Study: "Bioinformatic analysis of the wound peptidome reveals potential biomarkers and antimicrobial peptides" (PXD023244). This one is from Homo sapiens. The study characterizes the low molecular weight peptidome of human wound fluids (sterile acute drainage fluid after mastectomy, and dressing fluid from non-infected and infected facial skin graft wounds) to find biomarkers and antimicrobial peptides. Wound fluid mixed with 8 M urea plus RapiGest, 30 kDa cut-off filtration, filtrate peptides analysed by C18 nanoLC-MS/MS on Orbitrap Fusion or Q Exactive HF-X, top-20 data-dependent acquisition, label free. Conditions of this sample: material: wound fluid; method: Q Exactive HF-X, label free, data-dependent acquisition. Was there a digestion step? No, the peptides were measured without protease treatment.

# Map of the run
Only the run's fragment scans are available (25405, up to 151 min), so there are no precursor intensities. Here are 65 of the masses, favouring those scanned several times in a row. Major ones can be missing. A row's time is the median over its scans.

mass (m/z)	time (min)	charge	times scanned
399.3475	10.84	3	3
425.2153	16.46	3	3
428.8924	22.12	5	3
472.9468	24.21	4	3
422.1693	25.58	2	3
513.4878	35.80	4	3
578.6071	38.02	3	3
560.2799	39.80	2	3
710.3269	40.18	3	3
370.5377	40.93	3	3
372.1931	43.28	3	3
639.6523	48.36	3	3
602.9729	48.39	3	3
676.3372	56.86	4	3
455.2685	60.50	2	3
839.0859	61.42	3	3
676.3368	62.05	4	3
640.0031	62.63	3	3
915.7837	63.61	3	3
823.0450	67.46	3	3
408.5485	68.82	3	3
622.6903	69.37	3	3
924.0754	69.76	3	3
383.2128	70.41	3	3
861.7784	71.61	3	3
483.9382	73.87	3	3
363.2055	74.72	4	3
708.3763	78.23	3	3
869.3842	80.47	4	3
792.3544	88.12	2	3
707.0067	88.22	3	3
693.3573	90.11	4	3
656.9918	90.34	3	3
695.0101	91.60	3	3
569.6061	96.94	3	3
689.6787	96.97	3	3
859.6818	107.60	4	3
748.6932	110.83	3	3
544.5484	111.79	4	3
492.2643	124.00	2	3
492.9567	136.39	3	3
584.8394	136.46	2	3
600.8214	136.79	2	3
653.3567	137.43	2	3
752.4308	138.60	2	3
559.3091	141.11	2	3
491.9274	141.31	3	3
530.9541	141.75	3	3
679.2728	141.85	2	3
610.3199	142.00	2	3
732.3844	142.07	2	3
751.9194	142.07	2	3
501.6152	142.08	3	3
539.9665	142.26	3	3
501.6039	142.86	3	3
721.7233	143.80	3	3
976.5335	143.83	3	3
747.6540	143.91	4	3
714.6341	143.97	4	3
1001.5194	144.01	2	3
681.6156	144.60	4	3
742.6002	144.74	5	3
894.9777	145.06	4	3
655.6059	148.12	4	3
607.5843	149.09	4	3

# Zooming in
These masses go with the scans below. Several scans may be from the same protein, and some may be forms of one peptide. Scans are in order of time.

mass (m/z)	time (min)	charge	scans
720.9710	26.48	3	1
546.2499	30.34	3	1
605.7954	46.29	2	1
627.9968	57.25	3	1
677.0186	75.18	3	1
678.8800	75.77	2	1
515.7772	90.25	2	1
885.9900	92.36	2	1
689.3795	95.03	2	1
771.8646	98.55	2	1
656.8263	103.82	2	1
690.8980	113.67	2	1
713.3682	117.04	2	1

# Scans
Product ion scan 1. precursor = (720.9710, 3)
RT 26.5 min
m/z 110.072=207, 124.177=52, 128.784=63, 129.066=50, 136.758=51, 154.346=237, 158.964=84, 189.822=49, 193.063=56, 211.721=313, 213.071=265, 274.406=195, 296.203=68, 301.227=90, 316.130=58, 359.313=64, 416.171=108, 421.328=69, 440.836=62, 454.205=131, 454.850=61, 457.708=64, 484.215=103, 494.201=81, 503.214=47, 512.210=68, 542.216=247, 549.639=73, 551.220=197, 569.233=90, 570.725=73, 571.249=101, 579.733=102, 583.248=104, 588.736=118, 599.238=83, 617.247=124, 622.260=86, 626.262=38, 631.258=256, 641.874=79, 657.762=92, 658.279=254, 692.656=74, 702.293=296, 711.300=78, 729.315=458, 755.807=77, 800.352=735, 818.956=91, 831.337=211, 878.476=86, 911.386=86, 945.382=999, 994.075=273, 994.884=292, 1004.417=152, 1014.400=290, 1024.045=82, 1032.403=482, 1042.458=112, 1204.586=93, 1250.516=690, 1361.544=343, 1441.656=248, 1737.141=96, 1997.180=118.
Labelled peaks: 110.072: imm. H, 316.130: b6(2+), 416.171: b8(2+), 484.215: y4, 494.201: b5, 551.220: b11-18(2+), 571.249: y5, 579.733: b12-18(2+), 588.736: b12(2+), 617.247: b13(2+), 631.258: b6, 658.279: y6, 702.293: b7, 711.300: y7-18, 729.315: y7, 800.352: y8, 831.337: b8, 911.386: y9-17, 945.382: b9, 1004.417: a10, 1014.400: b10-18, 1032.403: b10, 1042.458: y11, 1361.544: b14
Peptide: [Gln->pyro-Glu]-QSGTHHAENSSGGQAASSHEQA (confidence 99%)

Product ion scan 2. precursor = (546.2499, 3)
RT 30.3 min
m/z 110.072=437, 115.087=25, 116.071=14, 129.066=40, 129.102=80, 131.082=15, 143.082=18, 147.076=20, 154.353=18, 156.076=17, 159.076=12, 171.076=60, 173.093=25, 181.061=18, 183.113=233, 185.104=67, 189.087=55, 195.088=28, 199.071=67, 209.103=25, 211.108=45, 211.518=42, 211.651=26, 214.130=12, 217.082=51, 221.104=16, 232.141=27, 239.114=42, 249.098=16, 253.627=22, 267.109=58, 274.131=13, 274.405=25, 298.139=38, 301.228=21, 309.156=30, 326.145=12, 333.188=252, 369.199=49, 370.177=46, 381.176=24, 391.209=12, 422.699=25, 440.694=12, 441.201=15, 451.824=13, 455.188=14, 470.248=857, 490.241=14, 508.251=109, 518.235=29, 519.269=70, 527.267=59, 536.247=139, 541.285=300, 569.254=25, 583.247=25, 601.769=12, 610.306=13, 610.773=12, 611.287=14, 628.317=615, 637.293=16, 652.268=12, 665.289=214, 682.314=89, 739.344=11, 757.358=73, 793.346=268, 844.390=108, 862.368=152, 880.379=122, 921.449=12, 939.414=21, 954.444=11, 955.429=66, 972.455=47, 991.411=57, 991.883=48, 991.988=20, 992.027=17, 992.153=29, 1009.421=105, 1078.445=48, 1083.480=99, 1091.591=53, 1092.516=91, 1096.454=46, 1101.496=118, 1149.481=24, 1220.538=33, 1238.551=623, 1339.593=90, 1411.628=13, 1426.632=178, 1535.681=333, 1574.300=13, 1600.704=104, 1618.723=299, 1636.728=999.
Labelled peaks: 110.072: imm. H, 131.082: int(SA-28), 159.076: int(SA), 171.076: int(ST-18), 183.113: a2, 189.087: int(ST), 195.088: int(HG), 199.071: int(SE-18), 209.103: int(AH), 211.108: b2, 214.130: int(GR), 217.082: int(SE), 221.104: int(TH-18), 239.114: int(TH), 249.098: int(HE-18), 267.109: int(HE), 298.139: b3, 326.145: int(STH), 333.188: y3, 370.177: y7-18(2+), 381.176: b4-18, 422.699: y8(2+), 440.694: b8(2+), 455.188: int(STHE), 470.248: y4, 508.251: a5, 518.235: b5-18, 536.247: b5, 541.285: y5, 610.306: y6-18, 610.773: y11-18(2+), 611.287: y6-17, 628.317: y6, 637.293: a6, 665.289: b6, 739.344: y7-18, 757.358: y7, 793.346: b7, 844.390: y8, 862.368: b8-18, 880.379: b8, 954.444: y9-18, 955.429: y9-17, 972.455: y9, 991.411: b9-18, 1009.421: b9, 1078.445: b10-18, 1083.480: y10-18, 1096.454: b10, 1101.496: y10, 1149.481: b11-18, 1220.538: y11-18, 1238.551: y11, 1339.593: y12, 1426.632: y13, 1636.728: precursor
Peptide: [Gln->pyro-Glu]-QVSTHEQSESAHGRT (confidence 99%)

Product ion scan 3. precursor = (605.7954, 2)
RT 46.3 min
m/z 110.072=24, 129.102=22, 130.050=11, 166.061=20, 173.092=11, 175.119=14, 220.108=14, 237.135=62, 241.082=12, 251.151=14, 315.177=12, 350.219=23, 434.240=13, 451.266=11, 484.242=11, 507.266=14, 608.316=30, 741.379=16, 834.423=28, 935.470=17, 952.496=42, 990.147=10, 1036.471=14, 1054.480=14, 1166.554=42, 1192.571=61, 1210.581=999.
Labelled peaks: 130.050: b1, 175.119: y1, 241.082: b2-18, 507.266: y5, 608.316: y6, 834.423: y8-17, 935.470: y9-17, 952.496: y9, 1036.471: b10, 1210.581: precursor
Peptide: [Acetyl]-SETSRTAFGGR (confidence 90%)

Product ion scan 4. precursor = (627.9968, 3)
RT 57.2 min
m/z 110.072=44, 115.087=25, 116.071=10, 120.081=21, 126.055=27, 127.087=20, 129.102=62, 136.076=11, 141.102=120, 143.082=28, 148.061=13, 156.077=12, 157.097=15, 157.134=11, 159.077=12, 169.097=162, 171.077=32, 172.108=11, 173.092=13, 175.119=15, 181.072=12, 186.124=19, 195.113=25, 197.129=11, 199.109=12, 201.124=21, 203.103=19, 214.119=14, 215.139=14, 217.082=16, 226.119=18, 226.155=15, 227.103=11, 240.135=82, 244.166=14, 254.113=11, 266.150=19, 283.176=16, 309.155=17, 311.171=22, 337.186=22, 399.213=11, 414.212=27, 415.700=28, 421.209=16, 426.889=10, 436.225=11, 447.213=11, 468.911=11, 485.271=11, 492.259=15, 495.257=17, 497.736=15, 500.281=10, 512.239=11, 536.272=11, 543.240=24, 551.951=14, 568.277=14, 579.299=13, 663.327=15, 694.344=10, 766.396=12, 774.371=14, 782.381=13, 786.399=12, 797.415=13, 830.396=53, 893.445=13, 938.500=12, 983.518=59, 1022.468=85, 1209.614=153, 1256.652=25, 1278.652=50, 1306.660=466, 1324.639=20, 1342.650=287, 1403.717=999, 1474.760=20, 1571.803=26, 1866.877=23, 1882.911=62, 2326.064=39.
Labelled peaks: 115.087: a2, 141.102: int(AP-28), 143.082: b2, 148.061: y1, 169.097: int(AP), 195.113: int(PP), 199.109: int(PE-28), 226.155: int(PK), 227.103: int(PE), 240.135: b3, 266.150: int(PAP), 283.176: a4, 311.171: b4, 337.186: int(APAP), 421.209: int(PPPE), 492.259: y8(2+), 786.399: y14(2+), 983.518: y8, 1209.614: y10, 1306.660: y11, 1403.717: y12, 1474.760: y13, 1571.803: y14
Peptide: AAPAPAPPPEPERPKEVE (confidence 99%)

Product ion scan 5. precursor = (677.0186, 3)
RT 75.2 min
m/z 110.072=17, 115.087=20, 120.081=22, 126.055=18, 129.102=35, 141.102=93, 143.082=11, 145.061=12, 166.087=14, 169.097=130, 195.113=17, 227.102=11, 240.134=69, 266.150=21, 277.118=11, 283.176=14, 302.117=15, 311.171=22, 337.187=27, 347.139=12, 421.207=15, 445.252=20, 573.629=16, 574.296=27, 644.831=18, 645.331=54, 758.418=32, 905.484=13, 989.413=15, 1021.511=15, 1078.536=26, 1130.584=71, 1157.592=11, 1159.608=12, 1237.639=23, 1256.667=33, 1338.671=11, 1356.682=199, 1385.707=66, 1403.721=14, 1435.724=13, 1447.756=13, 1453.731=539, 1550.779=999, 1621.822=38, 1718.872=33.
Compared with scan 4, this peptide measures about 147.07 Da heavier. Recurring here: that scan's b2, b3 and b4. Moved by the same mass: scan 4's y8 to 1130.584 (y9 here), y10 to 1356.682 (y11 here), y11 to 1453.731 (y12 here), y12 to 1550.779 (y13 here), y13 to 1621.822 (y14 here).
Labelled peaks: 115.087: a2, 120.081: imm. F, 141.102: int(AP-28), 143.082: b2, 166.087: y1, 169.097: int(AP), 195.113: int(PP), 227.102: int(PE), 240.134: b3, 266.150: int(PAP), 277.118: y2-18, 283.176: a4, 311.171: b4, 337.187: int(APAP), 421.207: int(PPPE), 1130.584: y9, 1338.671: y11-18, 1356.682: y11, 1435.724: y12-18, 1453.731: y12, 1550.779: y13, 1621.822: y14, 1718.872: y15
Peptide: AAPAPAPPPEPERPKEVEF (confidence 99%)

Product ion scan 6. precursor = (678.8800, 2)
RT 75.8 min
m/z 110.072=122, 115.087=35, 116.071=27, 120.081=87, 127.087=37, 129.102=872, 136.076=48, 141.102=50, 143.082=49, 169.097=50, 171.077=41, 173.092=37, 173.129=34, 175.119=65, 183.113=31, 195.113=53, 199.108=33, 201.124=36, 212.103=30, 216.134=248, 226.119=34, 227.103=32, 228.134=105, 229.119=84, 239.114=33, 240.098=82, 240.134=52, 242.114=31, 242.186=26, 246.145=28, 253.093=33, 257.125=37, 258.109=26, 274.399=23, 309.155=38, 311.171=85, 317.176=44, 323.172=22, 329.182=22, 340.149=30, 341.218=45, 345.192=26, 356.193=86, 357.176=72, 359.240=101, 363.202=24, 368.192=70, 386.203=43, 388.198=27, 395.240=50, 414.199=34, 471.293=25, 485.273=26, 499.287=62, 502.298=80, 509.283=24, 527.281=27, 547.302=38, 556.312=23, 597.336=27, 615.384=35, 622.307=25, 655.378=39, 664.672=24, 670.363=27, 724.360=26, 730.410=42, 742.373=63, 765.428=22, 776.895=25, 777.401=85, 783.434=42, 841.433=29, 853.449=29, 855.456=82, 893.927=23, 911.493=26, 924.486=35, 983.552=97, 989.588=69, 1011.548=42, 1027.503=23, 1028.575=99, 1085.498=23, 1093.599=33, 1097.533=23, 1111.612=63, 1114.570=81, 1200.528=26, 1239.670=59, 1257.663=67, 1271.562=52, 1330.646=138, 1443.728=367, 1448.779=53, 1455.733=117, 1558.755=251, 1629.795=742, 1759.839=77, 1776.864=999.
Labelled peaks: 173.092: a2, 228.134: y2-18, 229.119: y2-17, 246.145: y2, 311.171: b3-18, 329.182: b3, 356.193: y3-18, 357.176: y3-17, 368.192: b4-18, 386.203: b4, 471.293: a5, 485.273: y4-17, 499.287: b5, 502.298: y4, 547.302: b10-18(2+), 556.312: b10(2+), 615.384: y5, 670.363: precursor-17(2+), 724.360: b7-18, 730.410: y6, 742.373: b7, 855.456: b8, 983.552: b9, 1011.548: y9-17, 1028.575: y9, 1093.599: b10-18, 1111.612: b10, 1239.670: b11
Peptide: [Acetyl]-ASKGLQDLKQQV (confidence 99%)

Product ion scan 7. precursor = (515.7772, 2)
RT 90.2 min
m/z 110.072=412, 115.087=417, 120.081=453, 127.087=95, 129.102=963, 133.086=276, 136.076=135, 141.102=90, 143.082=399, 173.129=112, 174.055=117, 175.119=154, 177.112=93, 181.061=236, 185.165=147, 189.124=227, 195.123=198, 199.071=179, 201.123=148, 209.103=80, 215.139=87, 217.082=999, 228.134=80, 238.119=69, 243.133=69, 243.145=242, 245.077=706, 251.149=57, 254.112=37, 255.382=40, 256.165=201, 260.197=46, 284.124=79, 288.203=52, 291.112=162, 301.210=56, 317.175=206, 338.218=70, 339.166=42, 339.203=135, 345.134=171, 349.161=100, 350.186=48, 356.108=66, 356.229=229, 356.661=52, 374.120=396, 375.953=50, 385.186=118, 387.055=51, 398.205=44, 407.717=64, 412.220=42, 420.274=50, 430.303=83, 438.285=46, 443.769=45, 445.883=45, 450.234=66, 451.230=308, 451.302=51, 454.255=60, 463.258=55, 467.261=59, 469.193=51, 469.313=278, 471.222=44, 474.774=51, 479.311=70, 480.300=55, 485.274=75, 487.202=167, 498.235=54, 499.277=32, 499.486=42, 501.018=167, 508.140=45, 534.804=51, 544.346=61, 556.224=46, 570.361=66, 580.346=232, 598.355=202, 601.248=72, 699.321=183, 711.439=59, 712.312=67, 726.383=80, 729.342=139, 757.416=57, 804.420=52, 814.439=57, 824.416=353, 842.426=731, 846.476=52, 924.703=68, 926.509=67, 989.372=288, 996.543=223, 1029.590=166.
Labelled peaks: 189.124: y2, 217.082: a2, 245.077: b2, 356.108: b3-18, 356.229: int(LNK), 356.661: b6-17(2+), 374.120: b3, 430.303: y4, 469.193: b4-18, 469.313: int(LNKL), 485.274: int(ELNK), 487.202: b4, 544.346: y5, 601.248: b5, 712.312: b6-17, 729.342: b6, 824.416: b7-18, 842.426: b7
Peptide: DEELNKLLG (confidence 95%)

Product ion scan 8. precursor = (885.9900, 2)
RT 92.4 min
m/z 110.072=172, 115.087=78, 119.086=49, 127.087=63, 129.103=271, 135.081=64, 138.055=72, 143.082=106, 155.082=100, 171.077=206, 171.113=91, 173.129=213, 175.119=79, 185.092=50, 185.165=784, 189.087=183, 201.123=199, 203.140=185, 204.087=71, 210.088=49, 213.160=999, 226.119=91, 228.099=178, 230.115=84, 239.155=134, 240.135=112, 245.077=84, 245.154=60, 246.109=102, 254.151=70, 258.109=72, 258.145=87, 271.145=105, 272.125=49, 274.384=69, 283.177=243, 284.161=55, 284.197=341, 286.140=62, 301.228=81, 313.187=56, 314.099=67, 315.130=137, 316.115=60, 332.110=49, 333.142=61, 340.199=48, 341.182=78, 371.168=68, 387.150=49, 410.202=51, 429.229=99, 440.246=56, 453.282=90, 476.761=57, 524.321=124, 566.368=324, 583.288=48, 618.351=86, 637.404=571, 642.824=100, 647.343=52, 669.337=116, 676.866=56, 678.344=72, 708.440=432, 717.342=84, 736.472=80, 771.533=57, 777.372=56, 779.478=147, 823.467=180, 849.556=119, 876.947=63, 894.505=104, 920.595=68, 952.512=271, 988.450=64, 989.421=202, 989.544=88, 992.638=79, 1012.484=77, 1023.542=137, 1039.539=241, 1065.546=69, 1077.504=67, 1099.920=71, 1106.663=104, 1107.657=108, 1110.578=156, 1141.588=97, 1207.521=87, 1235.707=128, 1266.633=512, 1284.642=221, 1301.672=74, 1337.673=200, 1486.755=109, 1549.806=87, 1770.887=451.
Labelled peaks: 127.087: a2, 155.082: b2, 175.119: y1, 228.099: int(STG-18), 240.135: int(GSI-18), 246.109: int(STG), 258.109: int(AAD), 258.145: int(GSI), 283.177: b3, 284.197: int(GIL), 314.099: int(DES-18), 316.115: int(ADE), 332.110: int(DES), 333.142: int(STGS), 340.199: b4, 387.150: int(AADE), 453.282: b5, 476.761: b10(2+), 566.368: b6, 637.404: b7, 642.824: b14(2+), 708.440: b8, 823.467: b9, 952.512: b10, 1039.539: b11, 1266.633: b14-18, 1284.642: b14, 1301.672: y13-17
Peptide: PGKGILAADESTGSIAKR (confidence 99%)

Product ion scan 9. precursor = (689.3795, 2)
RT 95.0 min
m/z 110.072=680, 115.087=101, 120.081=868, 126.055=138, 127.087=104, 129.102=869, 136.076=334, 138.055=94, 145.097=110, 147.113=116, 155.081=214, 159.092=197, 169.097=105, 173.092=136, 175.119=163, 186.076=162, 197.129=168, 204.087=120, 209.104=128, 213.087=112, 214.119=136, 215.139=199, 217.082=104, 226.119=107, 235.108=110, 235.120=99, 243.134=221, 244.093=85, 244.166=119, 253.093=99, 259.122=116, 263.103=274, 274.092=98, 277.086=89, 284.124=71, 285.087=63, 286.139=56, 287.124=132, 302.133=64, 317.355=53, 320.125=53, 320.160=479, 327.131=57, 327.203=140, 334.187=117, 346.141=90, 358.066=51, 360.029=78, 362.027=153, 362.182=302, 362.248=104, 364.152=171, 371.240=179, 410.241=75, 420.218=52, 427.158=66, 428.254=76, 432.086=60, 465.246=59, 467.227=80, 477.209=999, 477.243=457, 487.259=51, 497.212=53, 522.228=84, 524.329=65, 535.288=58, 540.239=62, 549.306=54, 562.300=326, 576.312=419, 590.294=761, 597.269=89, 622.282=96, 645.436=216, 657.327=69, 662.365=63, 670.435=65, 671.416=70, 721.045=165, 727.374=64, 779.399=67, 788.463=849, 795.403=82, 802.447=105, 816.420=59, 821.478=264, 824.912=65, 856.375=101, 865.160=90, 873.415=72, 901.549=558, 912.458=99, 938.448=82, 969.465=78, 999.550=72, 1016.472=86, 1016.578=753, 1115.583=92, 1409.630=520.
Labelled peaks: 110.072: imm. H, 175.119: y1, 197.129: a2, 214.119: int(VGG), 327.203: int(LVGG), 334.187: a3, 362.182: b3, 420.218: y4, 465.246: int(HDIV), 477.209: b4, 477.243: y5, 562.300: a5, 576.312: y6, 590.294: b5, 788.463: y8, 802.447: b7, 901.549: y9, 999.550: y10-17, 1016.578: y10
Peptide: [Gln->pyro-Glu]-QIHDIVLVGGSTR (confidence 99%)

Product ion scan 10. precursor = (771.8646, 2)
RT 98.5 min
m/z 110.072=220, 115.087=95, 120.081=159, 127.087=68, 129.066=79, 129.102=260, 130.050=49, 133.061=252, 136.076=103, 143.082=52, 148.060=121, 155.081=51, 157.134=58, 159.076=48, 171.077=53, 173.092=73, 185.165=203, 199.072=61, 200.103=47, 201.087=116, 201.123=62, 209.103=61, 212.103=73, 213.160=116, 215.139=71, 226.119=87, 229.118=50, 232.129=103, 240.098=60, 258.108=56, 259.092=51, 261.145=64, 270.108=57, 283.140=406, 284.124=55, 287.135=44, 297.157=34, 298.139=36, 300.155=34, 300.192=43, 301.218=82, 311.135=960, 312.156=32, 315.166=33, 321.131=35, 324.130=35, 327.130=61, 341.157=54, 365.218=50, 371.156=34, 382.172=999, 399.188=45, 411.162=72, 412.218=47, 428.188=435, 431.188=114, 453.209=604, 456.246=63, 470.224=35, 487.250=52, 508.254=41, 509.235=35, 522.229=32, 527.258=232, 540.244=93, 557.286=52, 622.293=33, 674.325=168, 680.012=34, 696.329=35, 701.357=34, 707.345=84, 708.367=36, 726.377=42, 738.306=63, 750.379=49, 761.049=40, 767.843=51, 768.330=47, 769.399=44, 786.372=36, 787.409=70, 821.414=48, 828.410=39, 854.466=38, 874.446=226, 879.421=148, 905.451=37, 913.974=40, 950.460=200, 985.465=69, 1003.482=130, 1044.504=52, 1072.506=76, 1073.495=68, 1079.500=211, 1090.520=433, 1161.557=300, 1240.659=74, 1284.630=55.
Labelled peaks: 110.072: imm. H, 115.087: int(AA-28), 120.081: imm. F, 129.066: int(AG), 143.082: int(AA), 155.081: a2, 159.076: int(AS), 200.103: int(AGA), 201.123: int(SL), 209.103: y2-18, 212.103: a3, 240.098: b3, 283.140: a4, 311.135: b4, 324.130: y3-17, 341.157: y3, 382.172: b5, 411.162: y4-17, 428.188: y4, 453.209: b6, 522.229: b7-18, 527.258: y5, 540.244: b7, 674.325: y6, 707.345: y15-18(2+), 738.306: b9-18, 769.399: y7-18, 787.409: y7, 874.446: y8, 985.465: y9-18, 1003.482: y9, 1072.506: y10-18, 1073.495: y10-17, 1090.520: y10, 1161.557: y11
Peptide: [Gln->pyro-Glu]-QAGAAASESLFVSNHA (confidence 99%)

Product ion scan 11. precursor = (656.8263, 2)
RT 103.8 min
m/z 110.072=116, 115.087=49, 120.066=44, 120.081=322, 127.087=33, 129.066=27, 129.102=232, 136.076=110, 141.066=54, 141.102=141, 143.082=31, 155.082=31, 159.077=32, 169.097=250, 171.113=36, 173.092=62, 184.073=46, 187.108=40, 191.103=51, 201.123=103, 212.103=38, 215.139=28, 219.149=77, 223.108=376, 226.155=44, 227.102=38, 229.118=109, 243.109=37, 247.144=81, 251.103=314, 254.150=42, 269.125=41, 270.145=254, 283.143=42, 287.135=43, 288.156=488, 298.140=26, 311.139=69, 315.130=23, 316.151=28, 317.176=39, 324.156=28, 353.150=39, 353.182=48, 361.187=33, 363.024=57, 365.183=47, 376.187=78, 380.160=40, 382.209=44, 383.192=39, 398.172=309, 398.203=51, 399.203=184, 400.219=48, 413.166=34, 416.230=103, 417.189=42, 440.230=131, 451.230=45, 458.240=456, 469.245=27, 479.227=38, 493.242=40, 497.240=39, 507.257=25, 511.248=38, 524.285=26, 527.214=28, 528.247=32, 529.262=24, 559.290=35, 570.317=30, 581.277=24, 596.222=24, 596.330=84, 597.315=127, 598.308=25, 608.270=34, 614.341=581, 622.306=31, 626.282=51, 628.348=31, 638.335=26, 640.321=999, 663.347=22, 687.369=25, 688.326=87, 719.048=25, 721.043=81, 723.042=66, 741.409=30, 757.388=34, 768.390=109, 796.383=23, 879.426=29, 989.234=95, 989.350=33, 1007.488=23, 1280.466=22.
Labelled peaks: 120.066: y1, 120.081: imm. F, 136.076: imm. Y, 173.092: y2-18, 191.103: y2, 223.108: a2, 251.103: b2, 269.125: int(GTQ-18), 270.145: y3-18, 287.135: int(GTQ), 288.156: y3, 376.187: int(FVE), 380.160: b3-18, 398.172: b3, 398.203: y4-18, 400.219: int(LGTQ), 469.245: a4, 479.227: b4-18, 497.240: b4, 608.270: b5-18, 626.282: b5, 687.369: y7, 768.390: a7, 796.383: b7, 879.426: b8-18, 1007.488: b9-18
Peptide: SYFVELGTQPAT (confidence 99%)

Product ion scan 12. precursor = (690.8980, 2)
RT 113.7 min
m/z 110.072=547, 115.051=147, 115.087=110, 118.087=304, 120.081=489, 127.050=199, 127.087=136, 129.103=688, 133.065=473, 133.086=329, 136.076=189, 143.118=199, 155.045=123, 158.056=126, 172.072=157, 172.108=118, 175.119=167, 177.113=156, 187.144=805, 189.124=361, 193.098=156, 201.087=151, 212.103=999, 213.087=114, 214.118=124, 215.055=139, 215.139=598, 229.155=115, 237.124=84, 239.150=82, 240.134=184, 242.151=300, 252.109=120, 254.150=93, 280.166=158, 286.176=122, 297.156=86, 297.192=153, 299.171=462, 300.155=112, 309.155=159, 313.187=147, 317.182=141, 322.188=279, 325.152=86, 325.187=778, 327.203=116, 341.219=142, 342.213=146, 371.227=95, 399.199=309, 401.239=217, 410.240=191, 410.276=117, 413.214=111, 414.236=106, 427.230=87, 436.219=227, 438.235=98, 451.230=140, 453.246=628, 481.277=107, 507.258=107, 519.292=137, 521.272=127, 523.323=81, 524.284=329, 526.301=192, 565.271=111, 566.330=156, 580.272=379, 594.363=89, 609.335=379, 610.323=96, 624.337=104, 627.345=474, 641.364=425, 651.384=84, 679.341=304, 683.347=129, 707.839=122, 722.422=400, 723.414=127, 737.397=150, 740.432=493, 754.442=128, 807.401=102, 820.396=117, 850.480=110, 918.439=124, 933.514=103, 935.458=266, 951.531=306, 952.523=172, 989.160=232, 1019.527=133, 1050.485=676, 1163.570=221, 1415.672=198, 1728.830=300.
Labelled peaks: 118.087: y1, 187.144: a2, 189.124: y2, 214.118: int(GGV), 215.139: b2, 286.176: b3, 299.171: y3-18, 300.155: y3-17, 313.187: int(IAQ), 317.182: y3, 325.187: int(LPN), 327.203: int(GGVL), 414.236: b4, 427.230: int(NIQA), 453.246: b5-18, 524.284: int(PNIQA), 609.335: b7-18, 610.323: b7-17, 624.337: y6-17, 627.345: b7, 641.364: y6, 722.422: b8-18, 723.414: b8-17, 740.432: b8, 754.442: y7, 933.514: b10-18, 951.531: b10
Peptide: TIAQGGVLPNIQAV (confidence 99%)

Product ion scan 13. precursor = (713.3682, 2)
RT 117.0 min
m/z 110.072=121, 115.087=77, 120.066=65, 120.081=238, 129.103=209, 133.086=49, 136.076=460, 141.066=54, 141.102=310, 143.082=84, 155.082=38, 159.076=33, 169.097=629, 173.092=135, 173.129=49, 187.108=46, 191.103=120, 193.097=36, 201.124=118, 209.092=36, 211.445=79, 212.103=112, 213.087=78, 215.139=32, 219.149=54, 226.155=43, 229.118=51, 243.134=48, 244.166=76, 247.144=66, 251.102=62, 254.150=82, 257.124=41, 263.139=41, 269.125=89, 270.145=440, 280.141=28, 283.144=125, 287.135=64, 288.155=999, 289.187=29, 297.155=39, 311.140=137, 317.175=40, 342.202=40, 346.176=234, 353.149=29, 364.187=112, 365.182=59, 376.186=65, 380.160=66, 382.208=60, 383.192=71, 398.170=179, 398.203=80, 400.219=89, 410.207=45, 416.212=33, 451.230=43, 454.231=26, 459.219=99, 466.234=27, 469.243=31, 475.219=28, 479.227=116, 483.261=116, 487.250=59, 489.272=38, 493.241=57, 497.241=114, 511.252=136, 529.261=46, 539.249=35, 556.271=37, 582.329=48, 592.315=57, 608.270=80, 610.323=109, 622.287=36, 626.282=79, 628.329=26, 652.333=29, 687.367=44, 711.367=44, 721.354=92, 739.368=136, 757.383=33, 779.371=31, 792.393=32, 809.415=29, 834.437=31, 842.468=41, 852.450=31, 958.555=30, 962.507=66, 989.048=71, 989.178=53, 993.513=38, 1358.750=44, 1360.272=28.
Relative to scan 11, the neutral mass is about 113.08 Da heavier. Recurring here: that scan's y1, y2, y3 and y7. Moved by the same mass: that scan's b2 to 364.187 (b3 here), b3 to 511.252 (b4 here), b4 to 610.323 (b5 here), b5 to 739.368 (b6 here).
Labelled peaks: 120.066: y1, 120.081: imm. F, 136.076: imm. Y, 141.066: int(GT-18), 141.102: int(PA-28), 159.076: int(GT), 169.097: int(PA), 173.092: y2-18, 173.129: a2, 191.103: y2, 201.124: b2, 215.139: int(EL-28), 219.149: int(FV-28), 229.118: int(VE), 243.134: int(EL), 247.144: int(FV), 251.102: int(SY), 269.125: int(GTQ-18), 270.145: y3-18, 283.144: int(YF-28), 287.135: int(GTQ), 288.155: y3, 297.155: int(QPA), 311.140: int(YF), 342.202: int(VEL), 346.176: b3-18, 364.187: b3, 376.186: int(FVE), 380.160: int(SYF-18), 398.170: int(SYF), 398.203: y4-18, 400.219: int(LGTQ), 410.207: int(YFV), 416.212: y4, 483.261: a4, 489.272: int(FVEL), 493.241: b4-18, 497.241: int(SYFV), 511.252: b4, 539.249: int(YFVE), 556.271: y6-18, 582.329: a5, 592.315: b5-18, 610.323: b5, 687.367: y7, 711.367: a6, 721.354: b6-18, 739.368: b6, 834.437: b7-18, 852.450: b7
Peptide: LSYFVELGTQPAT (confidence 99%)

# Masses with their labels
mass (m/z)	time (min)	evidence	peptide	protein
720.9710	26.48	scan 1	[Gln->pyro-Glu]-QSGTHHAENSSGGQAASSHEQA	FLG
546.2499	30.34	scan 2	[Gln->pyro-Glu]-QVSTHEQSESAHGRT	FLG
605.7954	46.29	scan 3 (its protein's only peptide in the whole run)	[Acetyl]-SETSRTAFGGR	F13A1 (rests on one peptide)
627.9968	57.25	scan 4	AAPAPAPPPEPERPKEVE	MYL3
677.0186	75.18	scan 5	AAPAPAPPPEPERPKEVEF	MYL3
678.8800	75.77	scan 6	[Acetyl]-ASKGLQDLKQQV	ADIRF
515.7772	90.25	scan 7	DEELNKLLG	H2AC4 (or a close relative)
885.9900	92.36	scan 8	PGKGILAADESTGSIAKR	ALDOA
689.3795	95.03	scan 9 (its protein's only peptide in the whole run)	[Gln->pyro-Glu]-QIHDIVLVGGSTR	HSPA8 (or a close relative) (rests on one peptide)
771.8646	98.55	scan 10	[Gln->pyro-Glu]-QAGAAASESLFVSNHA	ALDOA
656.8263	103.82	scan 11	SYFVELGTQPAT	APOA2
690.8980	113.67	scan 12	TIAQGGVLPNIQAV	H2AC4 (or a close relative)
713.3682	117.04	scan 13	LSYFVELGTQPAT	APOA2

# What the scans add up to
- Scans 1 and 2: 2 peptides of Filaggrin (FLG, P20930). These scans cover residues 1120-1134 and 2301-2322 of its 4061 residues.
- Scans 4 and 5: 2 peptides of Myosin light chain 3 (MYL3, P08590). These scans cover residues 19-37 of its 195 residues.
- Scans 7 and 12: 2 peptides of Histone H2A type 1-B/E (H2AC4, P04908). These scans cover residues 91-99 and 102-115 of its 130 residues. Each could also come from a close relative.
- Scans 8 and 10: 2 peptides of Fructose-bisphosphate aldolase A (ALDOA, P04075). These scans cover residues 26-43 and 348-363 of its 364 residues.
- Scans 11 and 13: 2 peptides of Apolipoprotein A-II (APOA2, P02652). These scans cover residues 87-99 of its 100 residues.